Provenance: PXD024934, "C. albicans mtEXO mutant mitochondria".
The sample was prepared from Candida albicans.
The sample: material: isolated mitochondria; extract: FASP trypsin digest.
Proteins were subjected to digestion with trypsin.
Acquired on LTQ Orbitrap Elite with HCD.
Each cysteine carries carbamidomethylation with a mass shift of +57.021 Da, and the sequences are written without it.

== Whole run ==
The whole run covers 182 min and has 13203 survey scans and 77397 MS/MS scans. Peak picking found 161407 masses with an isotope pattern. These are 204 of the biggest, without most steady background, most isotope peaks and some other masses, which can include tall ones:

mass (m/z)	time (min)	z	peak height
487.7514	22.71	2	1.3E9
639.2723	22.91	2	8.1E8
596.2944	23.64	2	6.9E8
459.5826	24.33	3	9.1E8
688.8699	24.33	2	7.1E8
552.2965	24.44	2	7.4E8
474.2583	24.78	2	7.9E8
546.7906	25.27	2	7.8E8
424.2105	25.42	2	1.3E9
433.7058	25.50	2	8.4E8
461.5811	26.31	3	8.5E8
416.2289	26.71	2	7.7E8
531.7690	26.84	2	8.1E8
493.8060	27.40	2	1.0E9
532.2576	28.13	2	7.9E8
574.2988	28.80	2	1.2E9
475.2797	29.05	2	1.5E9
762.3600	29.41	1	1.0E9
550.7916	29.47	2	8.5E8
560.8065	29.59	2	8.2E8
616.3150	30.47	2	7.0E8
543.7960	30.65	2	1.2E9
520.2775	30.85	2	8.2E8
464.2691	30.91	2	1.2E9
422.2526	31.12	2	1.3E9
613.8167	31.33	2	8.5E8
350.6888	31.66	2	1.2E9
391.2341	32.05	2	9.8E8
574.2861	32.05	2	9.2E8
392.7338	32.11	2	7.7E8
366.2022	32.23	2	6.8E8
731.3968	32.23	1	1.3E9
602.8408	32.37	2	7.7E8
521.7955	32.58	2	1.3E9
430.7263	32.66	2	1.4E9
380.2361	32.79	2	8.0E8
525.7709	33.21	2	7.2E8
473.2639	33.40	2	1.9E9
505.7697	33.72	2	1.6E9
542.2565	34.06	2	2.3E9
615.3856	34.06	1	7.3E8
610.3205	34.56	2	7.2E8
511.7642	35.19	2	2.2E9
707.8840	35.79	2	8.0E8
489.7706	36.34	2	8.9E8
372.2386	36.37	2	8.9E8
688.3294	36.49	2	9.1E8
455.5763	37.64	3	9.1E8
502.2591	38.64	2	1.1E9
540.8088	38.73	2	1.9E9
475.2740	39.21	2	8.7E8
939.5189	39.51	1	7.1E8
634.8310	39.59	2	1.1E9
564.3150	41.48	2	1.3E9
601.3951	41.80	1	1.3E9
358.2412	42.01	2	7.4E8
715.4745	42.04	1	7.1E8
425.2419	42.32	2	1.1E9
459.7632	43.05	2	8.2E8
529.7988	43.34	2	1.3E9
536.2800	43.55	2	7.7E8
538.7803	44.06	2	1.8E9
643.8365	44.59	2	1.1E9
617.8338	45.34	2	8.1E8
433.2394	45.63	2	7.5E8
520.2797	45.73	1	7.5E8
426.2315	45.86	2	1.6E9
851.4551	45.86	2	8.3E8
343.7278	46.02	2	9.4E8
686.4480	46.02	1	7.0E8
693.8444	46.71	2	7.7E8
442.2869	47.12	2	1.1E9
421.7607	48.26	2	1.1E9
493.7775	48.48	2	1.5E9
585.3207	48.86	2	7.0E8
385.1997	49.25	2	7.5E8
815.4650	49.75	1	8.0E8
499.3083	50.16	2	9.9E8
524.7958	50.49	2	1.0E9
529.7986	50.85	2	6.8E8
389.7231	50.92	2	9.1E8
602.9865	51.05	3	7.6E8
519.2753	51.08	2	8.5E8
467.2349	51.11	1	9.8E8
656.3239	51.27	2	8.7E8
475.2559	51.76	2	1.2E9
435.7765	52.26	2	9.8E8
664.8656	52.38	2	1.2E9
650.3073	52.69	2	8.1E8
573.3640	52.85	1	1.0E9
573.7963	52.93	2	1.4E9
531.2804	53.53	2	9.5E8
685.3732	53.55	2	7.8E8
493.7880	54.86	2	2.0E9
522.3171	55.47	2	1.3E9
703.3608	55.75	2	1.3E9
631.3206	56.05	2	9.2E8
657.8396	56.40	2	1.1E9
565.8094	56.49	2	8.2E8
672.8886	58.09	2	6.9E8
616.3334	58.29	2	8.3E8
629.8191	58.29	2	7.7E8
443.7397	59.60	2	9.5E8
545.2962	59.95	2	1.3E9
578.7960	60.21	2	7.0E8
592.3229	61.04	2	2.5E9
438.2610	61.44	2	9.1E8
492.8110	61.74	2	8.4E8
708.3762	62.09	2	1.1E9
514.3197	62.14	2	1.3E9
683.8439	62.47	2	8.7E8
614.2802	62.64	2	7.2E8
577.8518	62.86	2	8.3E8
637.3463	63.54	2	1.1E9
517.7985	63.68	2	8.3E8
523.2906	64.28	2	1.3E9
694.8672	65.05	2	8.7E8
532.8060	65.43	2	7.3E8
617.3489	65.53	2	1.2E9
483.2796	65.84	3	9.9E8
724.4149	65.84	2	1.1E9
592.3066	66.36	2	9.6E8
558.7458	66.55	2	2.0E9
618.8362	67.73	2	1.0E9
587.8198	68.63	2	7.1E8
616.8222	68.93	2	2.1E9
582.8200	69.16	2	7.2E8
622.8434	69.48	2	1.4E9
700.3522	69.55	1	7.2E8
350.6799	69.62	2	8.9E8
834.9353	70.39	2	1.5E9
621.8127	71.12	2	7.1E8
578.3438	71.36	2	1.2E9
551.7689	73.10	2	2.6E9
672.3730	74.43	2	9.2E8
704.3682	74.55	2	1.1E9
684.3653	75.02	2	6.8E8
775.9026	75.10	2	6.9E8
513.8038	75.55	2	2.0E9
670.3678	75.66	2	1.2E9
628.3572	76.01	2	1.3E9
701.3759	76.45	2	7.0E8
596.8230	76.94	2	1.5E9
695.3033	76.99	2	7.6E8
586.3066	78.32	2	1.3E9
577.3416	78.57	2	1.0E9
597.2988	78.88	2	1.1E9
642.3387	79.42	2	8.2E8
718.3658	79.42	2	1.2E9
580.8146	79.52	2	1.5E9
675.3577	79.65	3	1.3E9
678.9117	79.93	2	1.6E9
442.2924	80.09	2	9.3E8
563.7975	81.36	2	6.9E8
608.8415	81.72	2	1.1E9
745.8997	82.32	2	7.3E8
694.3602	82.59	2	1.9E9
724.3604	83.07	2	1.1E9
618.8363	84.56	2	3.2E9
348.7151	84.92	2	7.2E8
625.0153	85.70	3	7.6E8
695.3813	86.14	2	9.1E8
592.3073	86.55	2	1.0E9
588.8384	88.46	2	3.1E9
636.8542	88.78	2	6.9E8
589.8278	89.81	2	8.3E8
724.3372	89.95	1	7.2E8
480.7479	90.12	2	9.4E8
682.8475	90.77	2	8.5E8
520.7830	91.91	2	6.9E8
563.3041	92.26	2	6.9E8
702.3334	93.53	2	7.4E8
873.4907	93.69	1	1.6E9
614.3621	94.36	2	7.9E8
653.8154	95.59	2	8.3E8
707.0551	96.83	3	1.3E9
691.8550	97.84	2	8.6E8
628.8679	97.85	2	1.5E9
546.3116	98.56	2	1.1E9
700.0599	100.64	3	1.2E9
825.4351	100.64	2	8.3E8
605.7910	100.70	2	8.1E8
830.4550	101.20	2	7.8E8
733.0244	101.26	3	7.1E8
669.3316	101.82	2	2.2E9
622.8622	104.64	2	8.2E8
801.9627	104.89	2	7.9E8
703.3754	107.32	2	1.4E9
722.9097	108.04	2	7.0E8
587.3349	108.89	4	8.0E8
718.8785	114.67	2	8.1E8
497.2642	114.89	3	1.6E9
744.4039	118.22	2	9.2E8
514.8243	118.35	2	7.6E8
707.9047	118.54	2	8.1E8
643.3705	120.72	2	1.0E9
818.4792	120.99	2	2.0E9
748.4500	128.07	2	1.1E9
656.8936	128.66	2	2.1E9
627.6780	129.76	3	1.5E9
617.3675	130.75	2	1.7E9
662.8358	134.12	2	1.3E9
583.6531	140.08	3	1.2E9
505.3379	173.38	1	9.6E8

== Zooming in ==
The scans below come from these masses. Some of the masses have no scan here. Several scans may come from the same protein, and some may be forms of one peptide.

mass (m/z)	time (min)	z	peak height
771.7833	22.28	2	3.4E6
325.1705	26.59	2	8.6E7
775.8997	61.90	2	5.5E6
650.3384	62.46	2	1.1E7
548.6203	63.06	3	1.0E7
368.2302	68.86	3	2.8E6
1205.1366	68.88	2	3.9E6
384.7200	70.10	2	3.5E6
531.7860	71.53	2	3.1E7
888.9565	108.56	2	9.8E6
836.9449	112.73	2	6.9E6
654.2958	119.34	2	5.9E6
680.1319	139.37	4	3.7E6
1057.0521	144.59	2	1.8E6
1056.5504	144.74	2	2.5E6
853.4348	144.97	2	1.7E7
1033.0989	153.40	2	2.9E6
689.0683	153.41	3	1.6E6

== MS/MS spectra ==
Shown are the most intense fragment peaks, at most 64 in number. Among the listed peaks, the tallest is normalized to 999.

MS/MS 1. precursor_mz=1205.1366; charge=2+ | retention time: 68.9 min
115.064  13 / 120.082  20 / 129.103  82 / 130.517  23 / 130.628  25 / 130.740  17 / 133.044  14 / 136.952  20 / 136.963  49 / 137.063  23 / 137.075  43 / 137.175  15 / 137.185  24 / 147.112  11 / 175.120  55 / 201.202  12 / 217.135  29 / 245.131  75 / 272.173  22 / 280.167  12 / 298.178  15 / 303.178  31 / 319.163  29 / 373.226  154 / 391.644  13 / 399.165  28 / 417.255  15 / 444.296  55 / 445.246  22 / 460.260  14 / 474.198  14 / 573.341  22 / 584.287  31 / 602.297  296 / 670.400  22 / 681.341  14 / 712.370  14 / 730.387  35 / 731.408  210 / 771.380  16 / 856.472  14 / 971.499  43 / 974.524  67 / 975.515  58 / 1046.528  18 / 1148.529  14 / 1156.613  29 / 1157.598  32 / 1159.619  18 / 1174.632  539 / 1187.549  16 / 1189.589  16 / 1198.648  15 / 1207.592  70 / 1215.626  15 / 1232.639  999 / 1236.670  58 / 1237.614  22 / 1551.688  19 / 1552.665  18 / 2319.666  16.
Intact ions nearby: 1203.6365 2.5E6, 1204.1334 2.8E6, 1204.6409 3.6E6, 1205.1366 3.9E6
Candidates: no peptide assigned

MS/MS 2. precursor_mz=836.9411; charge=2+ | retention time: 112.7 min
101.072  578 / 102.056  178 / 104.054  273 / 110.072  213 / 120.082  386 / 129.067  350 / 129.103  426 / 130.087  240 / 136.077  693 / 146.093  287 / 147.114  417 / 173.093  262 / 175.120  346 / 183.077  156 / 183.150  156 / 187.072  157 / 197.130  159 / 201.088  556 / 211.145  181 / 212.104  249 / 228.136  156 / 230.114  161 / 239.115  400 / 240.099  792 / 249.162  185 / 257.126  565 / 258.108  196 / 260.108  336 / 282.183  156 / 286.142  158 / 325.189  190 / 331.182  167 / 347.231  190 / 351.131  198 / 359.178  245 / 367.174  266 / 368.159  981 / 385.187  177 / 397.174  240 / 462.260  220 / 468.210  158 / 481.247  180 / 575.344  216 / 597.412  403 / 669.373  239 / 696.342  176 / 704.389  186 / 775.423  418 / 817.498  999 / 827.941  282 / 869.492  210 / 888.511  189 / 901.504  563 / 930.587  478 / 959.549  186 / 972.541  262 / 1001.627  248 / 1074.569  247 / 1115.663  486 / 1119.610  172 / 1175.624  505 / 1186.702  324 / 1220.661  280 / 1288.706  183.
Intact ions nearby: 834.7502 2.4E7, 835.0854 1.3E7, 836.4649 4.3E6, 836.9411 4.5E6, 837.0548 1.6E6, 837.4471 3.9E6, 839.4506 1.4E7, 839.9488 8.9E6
Candidates:
- QQQITDAIAELDTVK	probable, 90%
Labelled peaks: 147.114: y1; 347.231: y3; 462.260: y4; 575.344: y5; 704.389: y6; 775.423: y7; 888.511: y8; 959.549: y9; 1074.569: y10; 1175.624: y11; 1288.706: y12; 257.126: b2; 385.187: b3; 129.103: y1-H2O; 130.087: y1-NH3; 239.115: b2-H2O; 240.099: b2-NH3; 367.174: b3-H2O; 368.159: b3-NH3; 481.247: b4-NH3; 696.342: b6-H2O; 101.072: a1; 827.941: parent-H2O++; 102.056: imm. E

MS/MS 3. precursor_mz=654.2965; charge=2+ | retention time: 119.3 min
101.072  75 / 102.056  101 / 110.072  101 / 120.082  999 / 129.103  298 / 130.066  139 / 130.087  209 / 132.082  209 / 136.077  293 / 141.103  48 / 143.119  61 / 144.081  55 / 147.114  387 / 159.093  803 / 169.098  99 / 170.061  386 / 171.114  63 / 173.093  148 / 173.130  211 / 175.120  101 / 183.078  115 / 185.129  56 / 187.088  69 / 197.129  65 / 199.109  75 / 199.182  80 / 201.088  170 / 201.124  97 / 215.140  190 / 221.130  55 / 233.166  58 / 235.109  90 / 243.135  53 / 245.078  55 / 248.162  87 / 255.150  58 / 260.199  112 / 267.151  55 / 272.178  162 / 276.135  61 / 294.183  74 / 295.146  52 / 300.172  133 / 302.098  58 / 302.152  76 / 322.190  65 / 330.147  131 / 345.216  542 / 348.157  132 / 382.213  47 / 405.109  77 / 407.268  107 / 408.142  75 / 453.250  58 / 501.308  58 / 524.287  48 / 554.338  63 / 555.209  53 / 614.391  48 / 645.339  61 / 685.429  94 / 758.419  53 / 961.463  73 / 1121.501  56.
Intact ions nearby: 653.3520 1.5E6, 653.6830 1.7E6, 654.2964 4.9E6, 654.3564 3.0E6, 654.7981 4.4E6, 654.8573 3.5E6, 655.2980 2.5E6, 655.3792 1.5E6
Candidates:
- WCDEYFFIK	confident, 99%
Labelled peaks: 147.114: y1; 260.199: y2; 407.268: y3; 554.338: y4; 1121.501: y8; 129.103: y1-H2O; 130.087: y1-NH3; 405.109: internal CDE; 408.142: internal DEY; 555.209: internal DEYF; 102.056: imm. E; 120.082: imm. F; 136.077: imm. Y; 159.093: imm. W

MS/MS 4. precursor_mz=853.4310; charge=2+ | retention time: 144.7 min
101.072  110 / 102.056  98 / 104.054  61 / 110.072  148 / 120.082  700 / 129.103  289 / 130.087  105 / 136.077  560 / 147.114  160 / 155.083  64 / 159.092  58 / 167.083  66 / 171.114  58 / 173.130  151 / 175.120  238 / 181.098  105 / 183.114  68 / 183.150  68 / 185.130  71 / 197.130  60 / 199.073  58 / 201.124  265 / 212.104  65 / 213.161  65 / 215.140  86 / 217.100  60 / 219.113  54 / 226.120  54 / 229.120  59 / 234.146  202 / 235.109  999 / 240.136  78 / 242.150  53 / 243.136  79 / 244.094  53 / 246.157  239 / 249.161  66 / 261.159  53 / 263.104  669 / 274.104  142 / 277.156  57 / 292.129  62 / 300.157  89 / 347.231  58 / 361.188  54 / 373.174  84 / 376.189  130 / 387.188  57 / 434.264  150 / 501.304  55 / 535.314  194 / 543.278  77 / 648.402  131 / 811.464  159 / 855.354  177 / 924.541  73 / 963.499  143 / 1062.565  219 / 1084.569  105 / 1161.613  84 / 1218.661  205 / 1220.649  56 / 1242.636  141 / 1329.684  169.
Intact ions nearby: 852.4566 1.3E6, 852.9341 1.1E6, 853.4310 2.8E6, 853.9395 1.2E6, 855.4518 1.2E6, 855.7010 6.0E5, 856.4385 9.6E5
Candidates: none found
Seems to contain ions of: DFLSGTCLYLTSLSK [z=2] - 147.114: y1; 234.146: y2; 263.104: b2; 347.231: y3; 376.189: b3; 434.264: y4; 924.541: y8; 1084.569: y9; 1242.636: y11

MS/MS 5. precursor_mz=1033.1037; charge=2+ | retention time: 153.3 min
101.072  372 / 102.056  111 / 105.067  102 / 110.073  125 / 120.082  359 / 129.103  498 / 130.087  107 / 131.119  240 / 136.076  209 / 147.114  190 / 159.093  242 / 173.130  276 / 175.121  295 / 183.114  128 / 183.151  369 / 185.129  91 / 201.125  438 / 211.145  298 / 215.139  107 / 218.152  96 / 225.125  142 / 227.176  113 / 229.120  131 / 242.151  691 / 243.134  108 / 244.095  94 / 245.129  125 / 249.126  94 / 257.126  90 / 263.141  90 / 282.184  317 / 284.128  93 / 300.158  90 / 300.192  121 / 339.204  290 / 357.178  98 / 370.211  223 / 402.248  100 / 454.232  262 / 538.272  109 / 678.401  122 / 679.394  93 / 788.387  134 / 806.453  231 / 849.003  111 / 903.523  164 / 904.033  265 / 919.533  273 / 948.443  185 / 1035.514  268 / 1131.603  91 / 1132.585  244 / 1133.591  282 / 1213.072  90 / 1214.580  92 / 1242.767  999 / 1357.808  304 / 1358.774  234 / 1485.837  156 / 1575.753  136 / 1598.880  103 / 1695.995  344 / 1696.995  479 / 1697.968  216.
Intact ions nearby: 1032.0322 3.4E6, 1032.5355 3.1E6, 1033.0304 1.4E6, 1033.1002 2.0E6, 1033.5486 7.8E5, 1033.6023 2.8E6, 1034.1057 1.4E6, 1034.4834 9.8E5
Candidates:
- LQQPLQDPILLQYINIR	confident, 99%
Labelled peaks: 175.121: y1; 402.248: y3; 678.401: y5; 806.453: y6; 919.533: y7; 1242.767: y10; 1357.808: y11; 679.394: y11++; 1485.837: y12; 1695.995: y14; 242.151: b2; 370.211: b3; 903.523: y15-H2O++; 225.125: b2-NH3; 339.204: internal QPL; 357.178: internal LQD; 454.232: internal PLQD; 101.072: imm. Q; 136.076: imm. Y; 904.033: y15-H2O++ isotope; 1696.995: y14 isotope

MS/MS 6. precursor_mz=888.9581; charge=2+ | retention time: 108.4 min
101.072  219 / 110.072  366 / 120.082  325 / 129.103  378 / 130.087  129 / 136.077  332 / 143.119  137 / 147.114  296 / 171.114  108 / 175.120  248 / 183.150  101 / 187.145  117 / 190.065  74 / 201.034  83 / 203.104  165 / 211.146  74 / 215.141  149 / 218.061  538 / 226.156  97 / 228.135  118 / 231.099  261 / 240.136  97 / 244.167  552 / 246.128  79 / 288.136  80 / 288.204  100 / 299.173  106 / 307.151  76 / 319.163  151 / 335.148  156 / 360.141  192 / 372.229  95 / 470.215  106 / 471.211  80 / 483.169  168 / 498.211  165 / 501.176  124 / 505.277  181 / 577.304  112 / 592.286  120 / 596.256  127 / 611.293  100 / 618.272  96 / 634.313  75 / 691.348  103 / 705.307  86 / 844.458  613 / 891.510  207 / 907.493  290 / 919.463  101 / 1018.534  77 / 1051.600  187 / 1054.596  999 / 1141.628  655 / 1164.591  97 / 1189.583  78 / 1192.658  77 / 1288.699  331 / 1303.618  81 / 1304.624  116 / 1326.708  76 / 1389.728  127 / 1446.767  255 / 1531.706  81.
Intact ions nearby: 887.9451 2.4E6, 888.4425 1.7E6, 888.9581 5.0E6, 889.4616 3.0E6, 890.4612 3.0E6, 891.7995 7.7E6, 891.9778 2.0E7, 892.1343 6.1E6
Candidates:
- GCIGTFSPLPIESGVSR	confident, 99%
Labelled peaks: 175.120: y1; 505.277: y5; 634.313: y6; 844.458: y8; 1054.596: y10; 1141.628: y11; 1288.699: y12; 1446.767: y14; 218.061: b2; 618.272: b6-H2O; 705.307: b7-H2O; 190.065: a2; 120.082: imm. F
Probably co-isolated: TEELNGNVDIVCIGDK [z=2] - 147.114: y1; 231.099: b2; 319.163: y3; 360.141: b3; 691.348: y6; 919.463: y8; 1018.534: y9

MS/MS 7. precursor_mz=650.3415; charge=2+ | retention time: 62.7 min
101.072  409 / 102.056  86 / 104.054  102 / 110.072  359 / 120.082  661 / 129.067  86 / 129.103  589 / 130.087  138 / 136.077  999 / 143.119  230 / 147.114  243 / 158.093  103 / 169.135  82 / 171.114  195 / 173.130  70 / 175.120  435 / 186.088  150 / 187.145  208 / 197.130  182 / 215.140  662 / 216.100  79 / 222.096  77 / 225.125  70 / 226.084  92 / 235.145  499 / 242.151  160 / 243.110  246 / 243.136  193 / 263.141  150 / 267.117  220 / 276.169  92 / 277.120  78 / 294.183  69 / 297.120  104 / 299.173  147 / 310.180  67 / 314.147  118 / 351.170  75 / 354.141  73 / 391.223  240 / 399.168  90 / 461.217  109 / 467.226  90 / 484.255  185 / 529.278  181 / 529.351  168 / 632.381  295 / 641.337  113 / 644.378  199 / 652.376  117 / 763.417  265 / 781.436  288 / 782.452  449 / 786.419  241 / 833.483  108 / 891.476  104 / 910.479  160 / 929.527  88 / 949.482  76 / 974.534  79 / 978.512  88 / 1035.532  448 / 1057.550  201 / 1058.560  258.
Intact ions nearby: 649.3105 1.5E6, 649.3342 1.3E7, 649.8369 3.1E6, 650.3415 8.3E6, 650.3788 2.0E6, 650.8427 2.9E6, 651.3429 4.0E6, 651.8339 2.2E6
Candidates:
- EIFEHDQLIR	confident, 99%
Labelled peaks: 175.120: y1; 529.351: y4; 644.378: y5; 781.436: y6; 391.223: y6++; 910.479: y7; 1057.550: y8; 529.278: y8++; 243.136: b2; 158.093: y1-NH3; 225.125: b2-H2O; 102.056: a1; 215.140: a2; 641.337: parent-H2O++; 101.072: imm. Q; 110.072: imm. H; 120.082: imm. F; 1058.560: y8 isotope
Probably co-isolated: VYGSQMGSLVTR [z=2] - 263.141: b2; 276.169: y2; 632.381: y6; 763.417: y7; 891.476: y8; 978.512: y9; 1035.532: y10

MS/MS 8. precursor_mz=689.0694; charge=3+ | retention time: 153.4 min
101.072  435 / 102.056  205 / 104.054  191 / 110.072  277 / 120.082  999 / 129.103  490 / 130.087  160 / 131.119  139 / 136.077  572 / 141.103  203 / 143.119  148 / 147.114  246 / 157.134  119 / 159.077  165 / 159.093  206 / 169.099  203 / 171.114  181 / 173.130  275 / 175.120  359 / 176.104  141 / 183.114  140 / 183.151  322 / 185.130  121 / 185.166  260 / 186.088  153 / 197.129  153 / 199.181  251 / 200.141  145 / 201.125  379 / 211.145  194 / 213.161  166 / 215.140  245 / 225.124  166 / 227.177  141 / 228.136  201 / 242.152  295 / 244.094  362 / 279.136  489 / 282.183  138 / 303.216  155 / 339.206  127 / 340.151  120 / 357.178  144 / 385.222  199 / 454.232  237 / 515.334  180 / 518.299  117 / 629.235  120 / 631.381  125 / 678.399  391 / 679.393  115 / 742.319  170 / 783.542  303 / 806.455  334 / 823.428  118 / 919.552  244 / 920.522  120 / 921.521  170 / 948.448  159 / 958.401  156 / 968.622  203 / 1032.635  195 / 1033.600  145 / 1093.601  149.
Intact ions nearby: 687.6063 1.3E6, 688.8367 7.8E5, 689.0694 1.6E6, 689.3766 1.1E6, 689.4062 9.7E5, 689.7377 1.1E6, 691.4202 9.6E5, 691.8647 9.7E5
The same neutral mass as scan 5, in a different charge state and at about the same time. Shared peaks include that scan's b2, y1, y5, y6, y7 and y11++.
Candidates:
- LQQPLQDPILLQYINIR	confident, 99%
Labelled peaks: 175.120: y1; 515.334: y4; 678.399: y5; 806.455: y6; 919.552: y7; 1032.635: y8; 679.393: y11++; 242.152: b2; 823.428: b7; 385.222: y3-NH3; 225.124: b2-NH3; 339.206: internal QPL; 357.178: internal LQD; 454.232: internal PLQD; 518.299: internal LLQY; 101.072: imm. Q; 136.077: imm. Y

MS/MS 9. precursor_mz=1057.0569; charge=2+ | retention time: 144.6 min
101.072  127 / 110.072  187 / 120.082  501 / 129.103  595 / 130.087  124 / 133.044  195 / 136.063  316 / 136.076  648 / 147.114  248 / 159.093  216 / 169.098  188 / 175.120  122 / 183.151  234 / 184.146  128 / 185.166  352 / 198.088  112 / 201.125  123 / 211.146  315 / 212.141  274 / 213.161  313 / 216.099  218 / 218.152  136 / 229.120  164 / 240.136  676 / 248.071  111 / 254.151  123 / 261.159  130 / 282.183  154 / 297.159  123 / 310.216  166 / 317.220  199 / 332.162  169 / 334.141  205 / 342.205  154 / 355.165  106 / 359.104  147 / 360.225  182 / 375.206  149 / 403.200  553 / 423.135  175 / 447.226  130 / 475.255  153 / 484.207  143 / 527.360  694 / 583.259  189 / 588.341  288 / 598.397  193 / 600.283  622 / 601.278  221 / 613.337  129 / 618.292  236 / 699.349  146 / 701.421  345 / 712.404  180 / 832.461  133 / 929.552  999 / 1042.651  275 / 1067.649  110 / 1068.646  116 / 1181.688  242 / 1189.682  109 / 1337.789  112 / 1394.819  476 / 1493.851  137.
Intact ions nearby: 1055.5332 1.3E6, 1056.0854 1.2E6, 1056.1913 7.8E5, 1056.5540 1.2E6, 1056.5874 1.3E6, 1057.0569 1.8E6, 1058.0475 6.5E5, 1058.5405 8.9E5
Candidates:
- IVESCFDAFIPAYAPIVAK isolated at M+2	confident, 99%
Labelled peaks: 147.114: y1; 218.152: y2; 317.220: y3; 527.360: y5; 598.397: y6; 929.552: y9; 213.161: b2; 342.205: b3; 129.103: y1-H2O; 130.087: y1-NH3; 201.125: y2-NH3; 185.166: a2; 282.183: internal IPA; 310.216: internal PIV; 332.162: internal PAY; 334.141: internal FDA; 403.200: internal PAYA; 423.135: internal CFD; 447.226: internal DAFI; 613.337: internal PAYAPI; 120.082: imm. F; 133.044: imm. C(cam); 136.076: imm. Y

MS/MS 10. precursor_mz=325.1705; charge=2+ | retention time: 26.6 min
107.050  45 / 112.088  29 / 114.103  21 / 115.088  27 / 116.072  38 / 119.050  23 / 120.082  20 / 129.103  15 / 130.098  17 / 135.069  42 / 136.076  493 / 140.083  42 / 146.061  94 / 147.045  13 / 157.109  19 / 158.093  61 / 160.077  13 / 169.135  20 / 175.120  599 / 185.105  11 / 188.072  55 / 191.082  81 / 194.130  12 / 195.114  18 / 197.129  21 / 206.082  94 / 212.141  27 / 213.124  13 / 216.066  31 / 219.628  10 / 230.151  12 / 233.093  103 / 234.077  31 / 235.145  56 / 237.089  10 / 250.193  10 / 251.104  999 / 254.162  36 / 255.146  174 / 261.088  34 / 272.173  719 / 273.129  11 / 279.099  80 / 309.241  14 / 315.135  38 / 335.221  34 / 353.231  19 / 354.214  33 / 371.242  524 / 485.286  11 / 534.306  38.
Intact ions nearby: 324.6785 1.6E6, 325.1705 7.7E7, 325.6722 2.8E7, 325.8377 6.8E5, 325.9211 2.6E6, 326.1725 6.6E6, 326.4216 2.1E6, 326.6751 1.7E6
Candidates: unassigned

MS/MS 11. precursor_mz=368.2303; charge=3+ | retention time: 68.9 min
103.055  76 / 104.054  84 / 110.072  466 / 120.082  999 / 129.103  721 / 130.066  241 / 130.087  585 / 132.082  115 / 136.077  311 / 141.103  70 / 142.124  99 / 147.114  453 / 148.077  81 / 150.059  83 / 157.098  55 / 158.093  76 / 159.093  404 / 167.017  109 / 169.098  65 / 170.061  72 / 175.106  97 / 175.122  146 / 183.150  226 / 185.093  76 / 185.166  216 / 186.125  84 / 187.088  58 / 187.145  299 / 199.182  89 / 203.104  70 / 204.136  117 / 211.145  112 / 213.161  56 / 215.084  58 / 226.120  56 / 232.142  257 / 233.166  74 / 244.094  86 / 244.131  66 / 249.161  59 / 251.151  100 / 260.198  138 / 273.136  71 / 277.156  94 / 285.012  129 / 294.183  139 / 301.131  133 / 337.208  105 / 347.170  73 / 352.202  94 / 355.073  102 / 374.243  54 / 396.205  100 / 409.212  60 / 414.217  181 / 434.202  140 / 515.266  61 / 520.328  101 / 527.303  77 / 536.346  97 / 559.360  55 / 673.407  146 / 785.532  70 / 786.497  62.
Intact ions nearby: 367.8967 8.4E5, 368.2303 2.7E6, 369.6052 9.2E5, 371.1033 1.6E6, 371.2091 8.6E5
Candidates:
- LTTLHYLLK isolated at M+1	confident, 99%
Labelled peaks: 147.114: y1; 260.198: y2; 187.145: y3++; 536.346: y4; 673.407: y5; 337.208: y5++; 786.497: y6; 129.103: y1-H2O; 130.087: y1-NH3; 352.202: internal TLH; 414.217: internal LHY; 515.266: internal TLHY; 527.303: internal LHYL; 110.072: imm. H; 136.077: imm. Y

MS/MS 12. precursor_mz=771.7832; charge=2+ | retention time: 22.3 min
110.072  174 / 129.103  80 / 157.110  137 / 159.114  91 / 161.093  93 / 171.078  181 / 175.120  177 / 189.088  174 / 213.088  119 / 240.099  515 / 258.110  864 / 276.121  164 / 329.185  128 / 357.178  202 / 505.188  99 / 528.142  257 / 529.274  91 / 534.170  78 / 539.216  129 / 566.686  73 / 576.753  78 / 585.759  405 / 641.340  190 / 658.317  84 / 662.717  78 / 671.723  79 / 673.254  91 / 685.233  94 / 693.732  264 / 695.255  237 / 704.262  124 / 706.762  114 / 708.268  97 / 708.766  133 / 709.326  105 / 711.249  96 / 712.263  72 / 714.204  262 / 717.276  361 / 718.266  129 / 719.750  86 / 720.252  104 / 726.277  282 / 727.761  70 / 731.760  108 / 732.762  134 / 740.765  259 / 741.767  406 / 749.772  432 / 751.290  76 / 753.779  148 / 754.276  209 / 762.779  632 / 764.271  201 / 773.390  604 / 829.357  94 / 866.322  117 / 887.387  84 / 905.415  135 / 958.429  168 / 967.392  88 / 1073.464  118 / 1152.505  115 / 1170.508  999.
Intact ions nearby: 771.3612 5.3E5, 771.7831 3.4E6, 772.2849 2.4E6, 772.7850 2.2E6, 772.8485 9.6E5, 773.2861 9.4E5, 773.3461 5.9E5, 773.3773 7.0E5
Candidates: none found

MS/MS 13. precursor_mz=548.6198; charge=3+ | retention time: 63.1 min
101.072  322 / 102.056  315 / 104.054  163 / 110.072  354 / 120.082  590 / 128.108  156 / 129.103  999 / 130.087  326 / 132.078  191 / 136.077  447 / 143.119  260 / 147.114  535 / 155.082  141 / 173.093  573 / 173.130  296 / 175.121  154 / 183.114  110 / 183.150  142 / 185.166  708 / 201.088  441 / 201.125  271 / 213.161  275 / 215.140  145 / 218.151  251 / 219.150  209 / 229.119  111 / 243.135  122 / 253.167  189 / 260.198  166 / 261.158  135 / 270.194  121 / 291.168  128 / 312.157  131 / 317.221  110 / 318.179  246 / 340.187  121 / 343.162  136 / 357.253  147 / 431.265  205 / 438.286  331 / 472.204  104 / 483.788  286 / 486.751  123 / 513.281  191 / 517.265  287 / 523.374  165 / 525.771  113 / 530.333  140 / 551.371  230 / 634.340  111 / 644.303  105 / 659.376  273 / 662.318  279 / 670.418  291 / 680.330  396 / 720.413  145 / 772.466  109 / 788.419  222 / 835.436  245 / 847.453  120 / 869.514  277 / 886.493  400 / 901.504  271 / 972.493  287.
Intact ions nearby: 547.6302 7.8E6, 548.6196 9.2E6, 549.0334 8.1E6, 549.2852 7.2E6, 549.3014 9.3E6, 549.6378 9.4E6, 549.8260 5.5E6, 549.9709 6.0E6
Candidates:
- VTTEQIHDTSFPIR	probable, 90%
Labelled peaks: 175.121: y1; 720.413: y6; 835.436: y7; 972.493: y8; 486.751: y8++; 201.125: b2; 270.194: y2-H2O; 183.114: b2-H2O; 173.130: a2; 101.072: imm. Q; 102.056: imm. E; 110.072: imm. H; 120.082: imm. F

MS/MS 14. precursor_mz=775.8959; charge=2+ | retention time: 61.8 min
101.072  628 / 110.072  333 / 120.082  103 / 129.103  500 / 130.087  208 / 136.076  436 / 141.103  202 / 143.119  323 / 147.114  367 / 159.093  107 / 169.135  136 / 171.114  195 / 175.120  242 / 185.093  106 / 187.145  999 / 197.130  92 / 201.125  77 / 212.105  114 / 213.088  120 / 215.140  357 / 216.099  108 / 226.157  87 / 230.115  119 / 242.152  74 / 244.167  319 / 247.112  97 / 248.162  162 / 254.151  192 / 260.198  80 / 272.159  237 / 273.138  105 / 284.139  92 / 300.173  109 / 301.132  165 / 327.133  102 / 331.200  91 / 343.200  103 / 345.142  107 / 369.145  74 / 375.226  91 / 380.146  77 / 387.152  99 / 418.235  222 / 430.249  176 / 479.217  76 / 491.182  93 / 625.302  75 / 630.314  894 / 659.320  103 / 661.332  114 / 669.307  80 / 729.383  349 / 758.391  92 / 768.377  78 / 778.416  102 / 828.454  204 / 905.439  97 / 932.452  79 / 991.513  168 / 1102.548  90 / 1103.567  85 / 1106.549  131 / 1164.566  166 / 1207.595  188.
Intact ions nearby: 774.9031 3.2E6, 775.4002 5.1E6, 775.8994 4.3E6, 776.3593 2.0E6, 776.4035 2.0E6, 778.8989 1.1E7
Candidates: none found

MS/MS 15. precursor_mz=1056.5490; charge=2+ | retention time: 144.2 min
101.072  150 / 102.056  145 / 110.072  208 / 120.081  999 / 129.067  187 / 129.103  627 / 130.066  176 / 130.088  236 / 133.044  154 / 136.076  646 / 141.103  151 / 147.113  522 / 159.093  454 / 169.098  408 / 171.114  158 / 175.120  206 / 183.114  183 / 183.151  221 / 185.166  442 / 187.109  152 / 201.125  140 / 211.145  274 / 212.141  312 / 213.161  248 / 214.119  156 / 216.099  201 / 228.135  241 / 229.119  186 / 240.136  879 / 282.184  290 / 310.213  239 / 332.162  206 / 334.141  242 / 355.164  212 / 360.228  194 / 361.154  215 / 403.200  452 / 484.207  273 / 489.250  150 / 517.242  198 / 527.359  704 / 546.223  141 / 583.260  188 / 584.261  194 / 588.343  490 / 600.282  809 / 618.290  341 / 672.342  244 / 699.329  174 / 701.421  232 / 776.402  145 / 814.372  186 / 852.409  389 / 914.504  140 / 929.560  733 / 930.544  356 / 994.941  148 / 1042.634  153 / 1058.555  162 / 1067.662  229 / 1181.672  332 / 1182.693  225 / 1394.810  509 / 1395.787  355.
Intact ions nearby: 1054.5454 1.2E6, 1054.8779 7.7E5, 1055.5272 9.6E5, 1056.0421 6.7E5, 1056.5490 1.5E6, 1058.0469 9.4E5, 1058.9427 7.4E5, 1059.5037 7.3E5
Candidates:
- IVESCFDAFIPAYAPIVAK isolated at M+1	likely, 70%
Labelled peaks: 147.113: y1; 527.359: y5; 929.560: y9; 1042.634: y10; 213.161: b2; 129.103: y1-H2O; 130.088: y1-NH3; 201.125: y2-NH3; 185.166: a2; 282.184: internal IPA; 310.213: internal PIV; 332.162: internal PAY; 334.141: internal FDA; 403.200: internal PAYA; 102.056: imm. E; 120.081: imm. F; 133.044: imm. C(cam); 136.076: imm. Y

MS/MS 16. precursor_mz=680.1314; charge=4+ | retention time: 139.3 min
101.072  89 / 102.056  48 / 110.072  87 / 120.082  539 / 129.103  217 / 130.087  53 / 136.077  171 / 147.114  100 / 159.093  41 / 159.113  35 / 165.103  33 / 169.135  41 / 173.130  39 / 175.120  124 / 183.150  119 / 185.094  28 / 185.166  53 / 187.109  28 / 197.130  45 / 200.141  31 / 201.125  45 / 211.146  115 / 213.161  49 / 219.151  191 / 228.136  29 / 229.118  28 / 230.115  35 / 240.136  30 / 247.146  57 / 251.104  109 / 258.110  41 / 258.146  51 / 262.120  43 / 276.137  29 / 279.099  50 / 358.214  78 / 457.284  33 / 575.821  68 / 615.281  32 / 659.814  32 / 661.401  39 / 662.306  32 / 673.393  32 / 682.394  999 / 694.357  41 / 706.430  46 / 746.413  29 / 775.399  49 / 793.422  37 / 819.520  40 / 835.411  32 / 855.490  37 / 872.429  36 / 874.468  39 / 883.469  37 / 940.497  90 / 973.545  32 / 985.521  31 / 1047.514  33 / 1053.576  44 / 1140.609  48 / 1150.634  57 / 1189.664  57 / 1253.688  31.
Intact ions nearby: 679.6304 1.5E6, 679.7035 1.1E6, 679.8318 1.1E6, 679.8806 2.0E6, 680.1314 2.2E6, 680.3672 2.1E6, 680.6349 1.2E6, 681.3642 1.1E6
Candidates: no confident match

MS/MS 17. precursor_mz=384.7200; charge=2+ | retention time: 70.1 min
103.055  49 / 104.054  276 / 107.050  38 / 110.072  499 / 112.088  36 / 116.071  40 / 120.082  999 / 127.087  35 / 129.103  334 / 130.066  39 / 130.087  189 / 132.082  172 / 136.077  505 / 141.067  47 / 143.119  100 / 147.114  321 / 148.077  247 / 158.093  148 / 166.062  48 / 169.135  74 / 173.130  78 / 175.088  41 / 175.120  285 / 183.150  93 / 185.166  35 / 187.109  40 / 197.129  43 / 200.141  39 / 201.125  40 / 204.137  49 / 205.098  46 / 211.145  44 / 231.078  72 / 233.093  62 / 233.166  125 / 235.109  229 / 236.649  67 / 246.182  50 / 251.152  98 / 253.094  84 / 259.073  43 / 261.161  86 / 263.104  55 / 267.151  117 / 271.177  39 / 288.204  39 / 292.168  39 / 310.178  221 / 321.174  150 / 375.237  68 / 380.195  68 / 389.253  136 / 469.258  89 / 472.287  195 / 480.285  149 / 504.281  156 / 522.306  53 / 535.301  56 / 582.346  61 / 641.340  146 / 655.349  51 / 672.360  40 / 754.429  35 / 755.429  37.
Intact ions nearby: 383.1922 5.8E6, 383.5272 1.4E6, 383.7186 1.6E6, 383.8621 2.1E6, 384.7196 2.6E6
Candidates: no reliable match

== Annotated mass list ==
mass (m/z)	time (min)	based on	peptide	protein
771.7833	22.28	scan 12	no label	-
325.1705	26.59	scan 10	no label	-
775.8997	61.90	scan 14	no label	-
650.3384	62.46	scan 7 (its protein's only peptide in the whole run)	EIFEHDQLIR	BIG1 (rests on one peptide)
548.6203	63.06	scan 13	VTTEQIHDTSFPIR	HEM13
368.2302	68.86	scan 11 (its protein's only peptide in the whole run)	LTTLHYLLK isolated at M+1	AMMECR1 domain-containing protein (Q5AD20) (rests on one peptide)
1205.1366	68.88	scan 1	no label	-
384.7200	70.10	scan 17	no label	-
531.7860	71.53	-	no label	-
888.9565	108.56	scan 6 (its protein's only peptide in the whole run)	GCIGTFSPLPIESGVSR	AMMECR1 domain-containing protein (Q5AD20) (rests on one peptide)
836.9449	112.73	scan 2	QQQITDAIAELDTVK	HEM13
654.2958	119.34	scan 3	WCDEYFFIK	HEM13
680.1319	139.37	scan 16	no label	-
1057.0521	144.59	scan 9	IVESCFDAFIPAYAPIVAK isolated at M+2	HEM13
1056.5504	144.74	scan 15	IVESCFDAFIPAYAPIVAK isolated at M+1 (uncertain)	HEM13, if the peptide is right
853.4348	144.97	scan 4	no label	-
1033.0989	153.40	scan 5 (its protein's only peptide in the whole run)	LQQPLQDPILLQYINIR	SMD1 (rests on one peptide)
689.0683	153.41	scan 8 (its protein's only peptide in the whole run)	LQQPLQDPILLQYINIR	SMD1 (rests on one peptide)

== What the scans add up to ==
- Scans 2, 3, 9 and 13: 4 peptides of coproporphyrinogen oxidase (HEM13, Q59MR4). These scans cover residues 2-15, 26-40, 188-196 and 223-241 of its 323 residues. Scan 15 may belong here too.
- Scans 6 and 11: 2 peptides of AMMECR1 domain-containing protein (CAALFM_C200770WA, Q5AD20). These scans cover residues 58-74 and 151-159 of its 208 residues.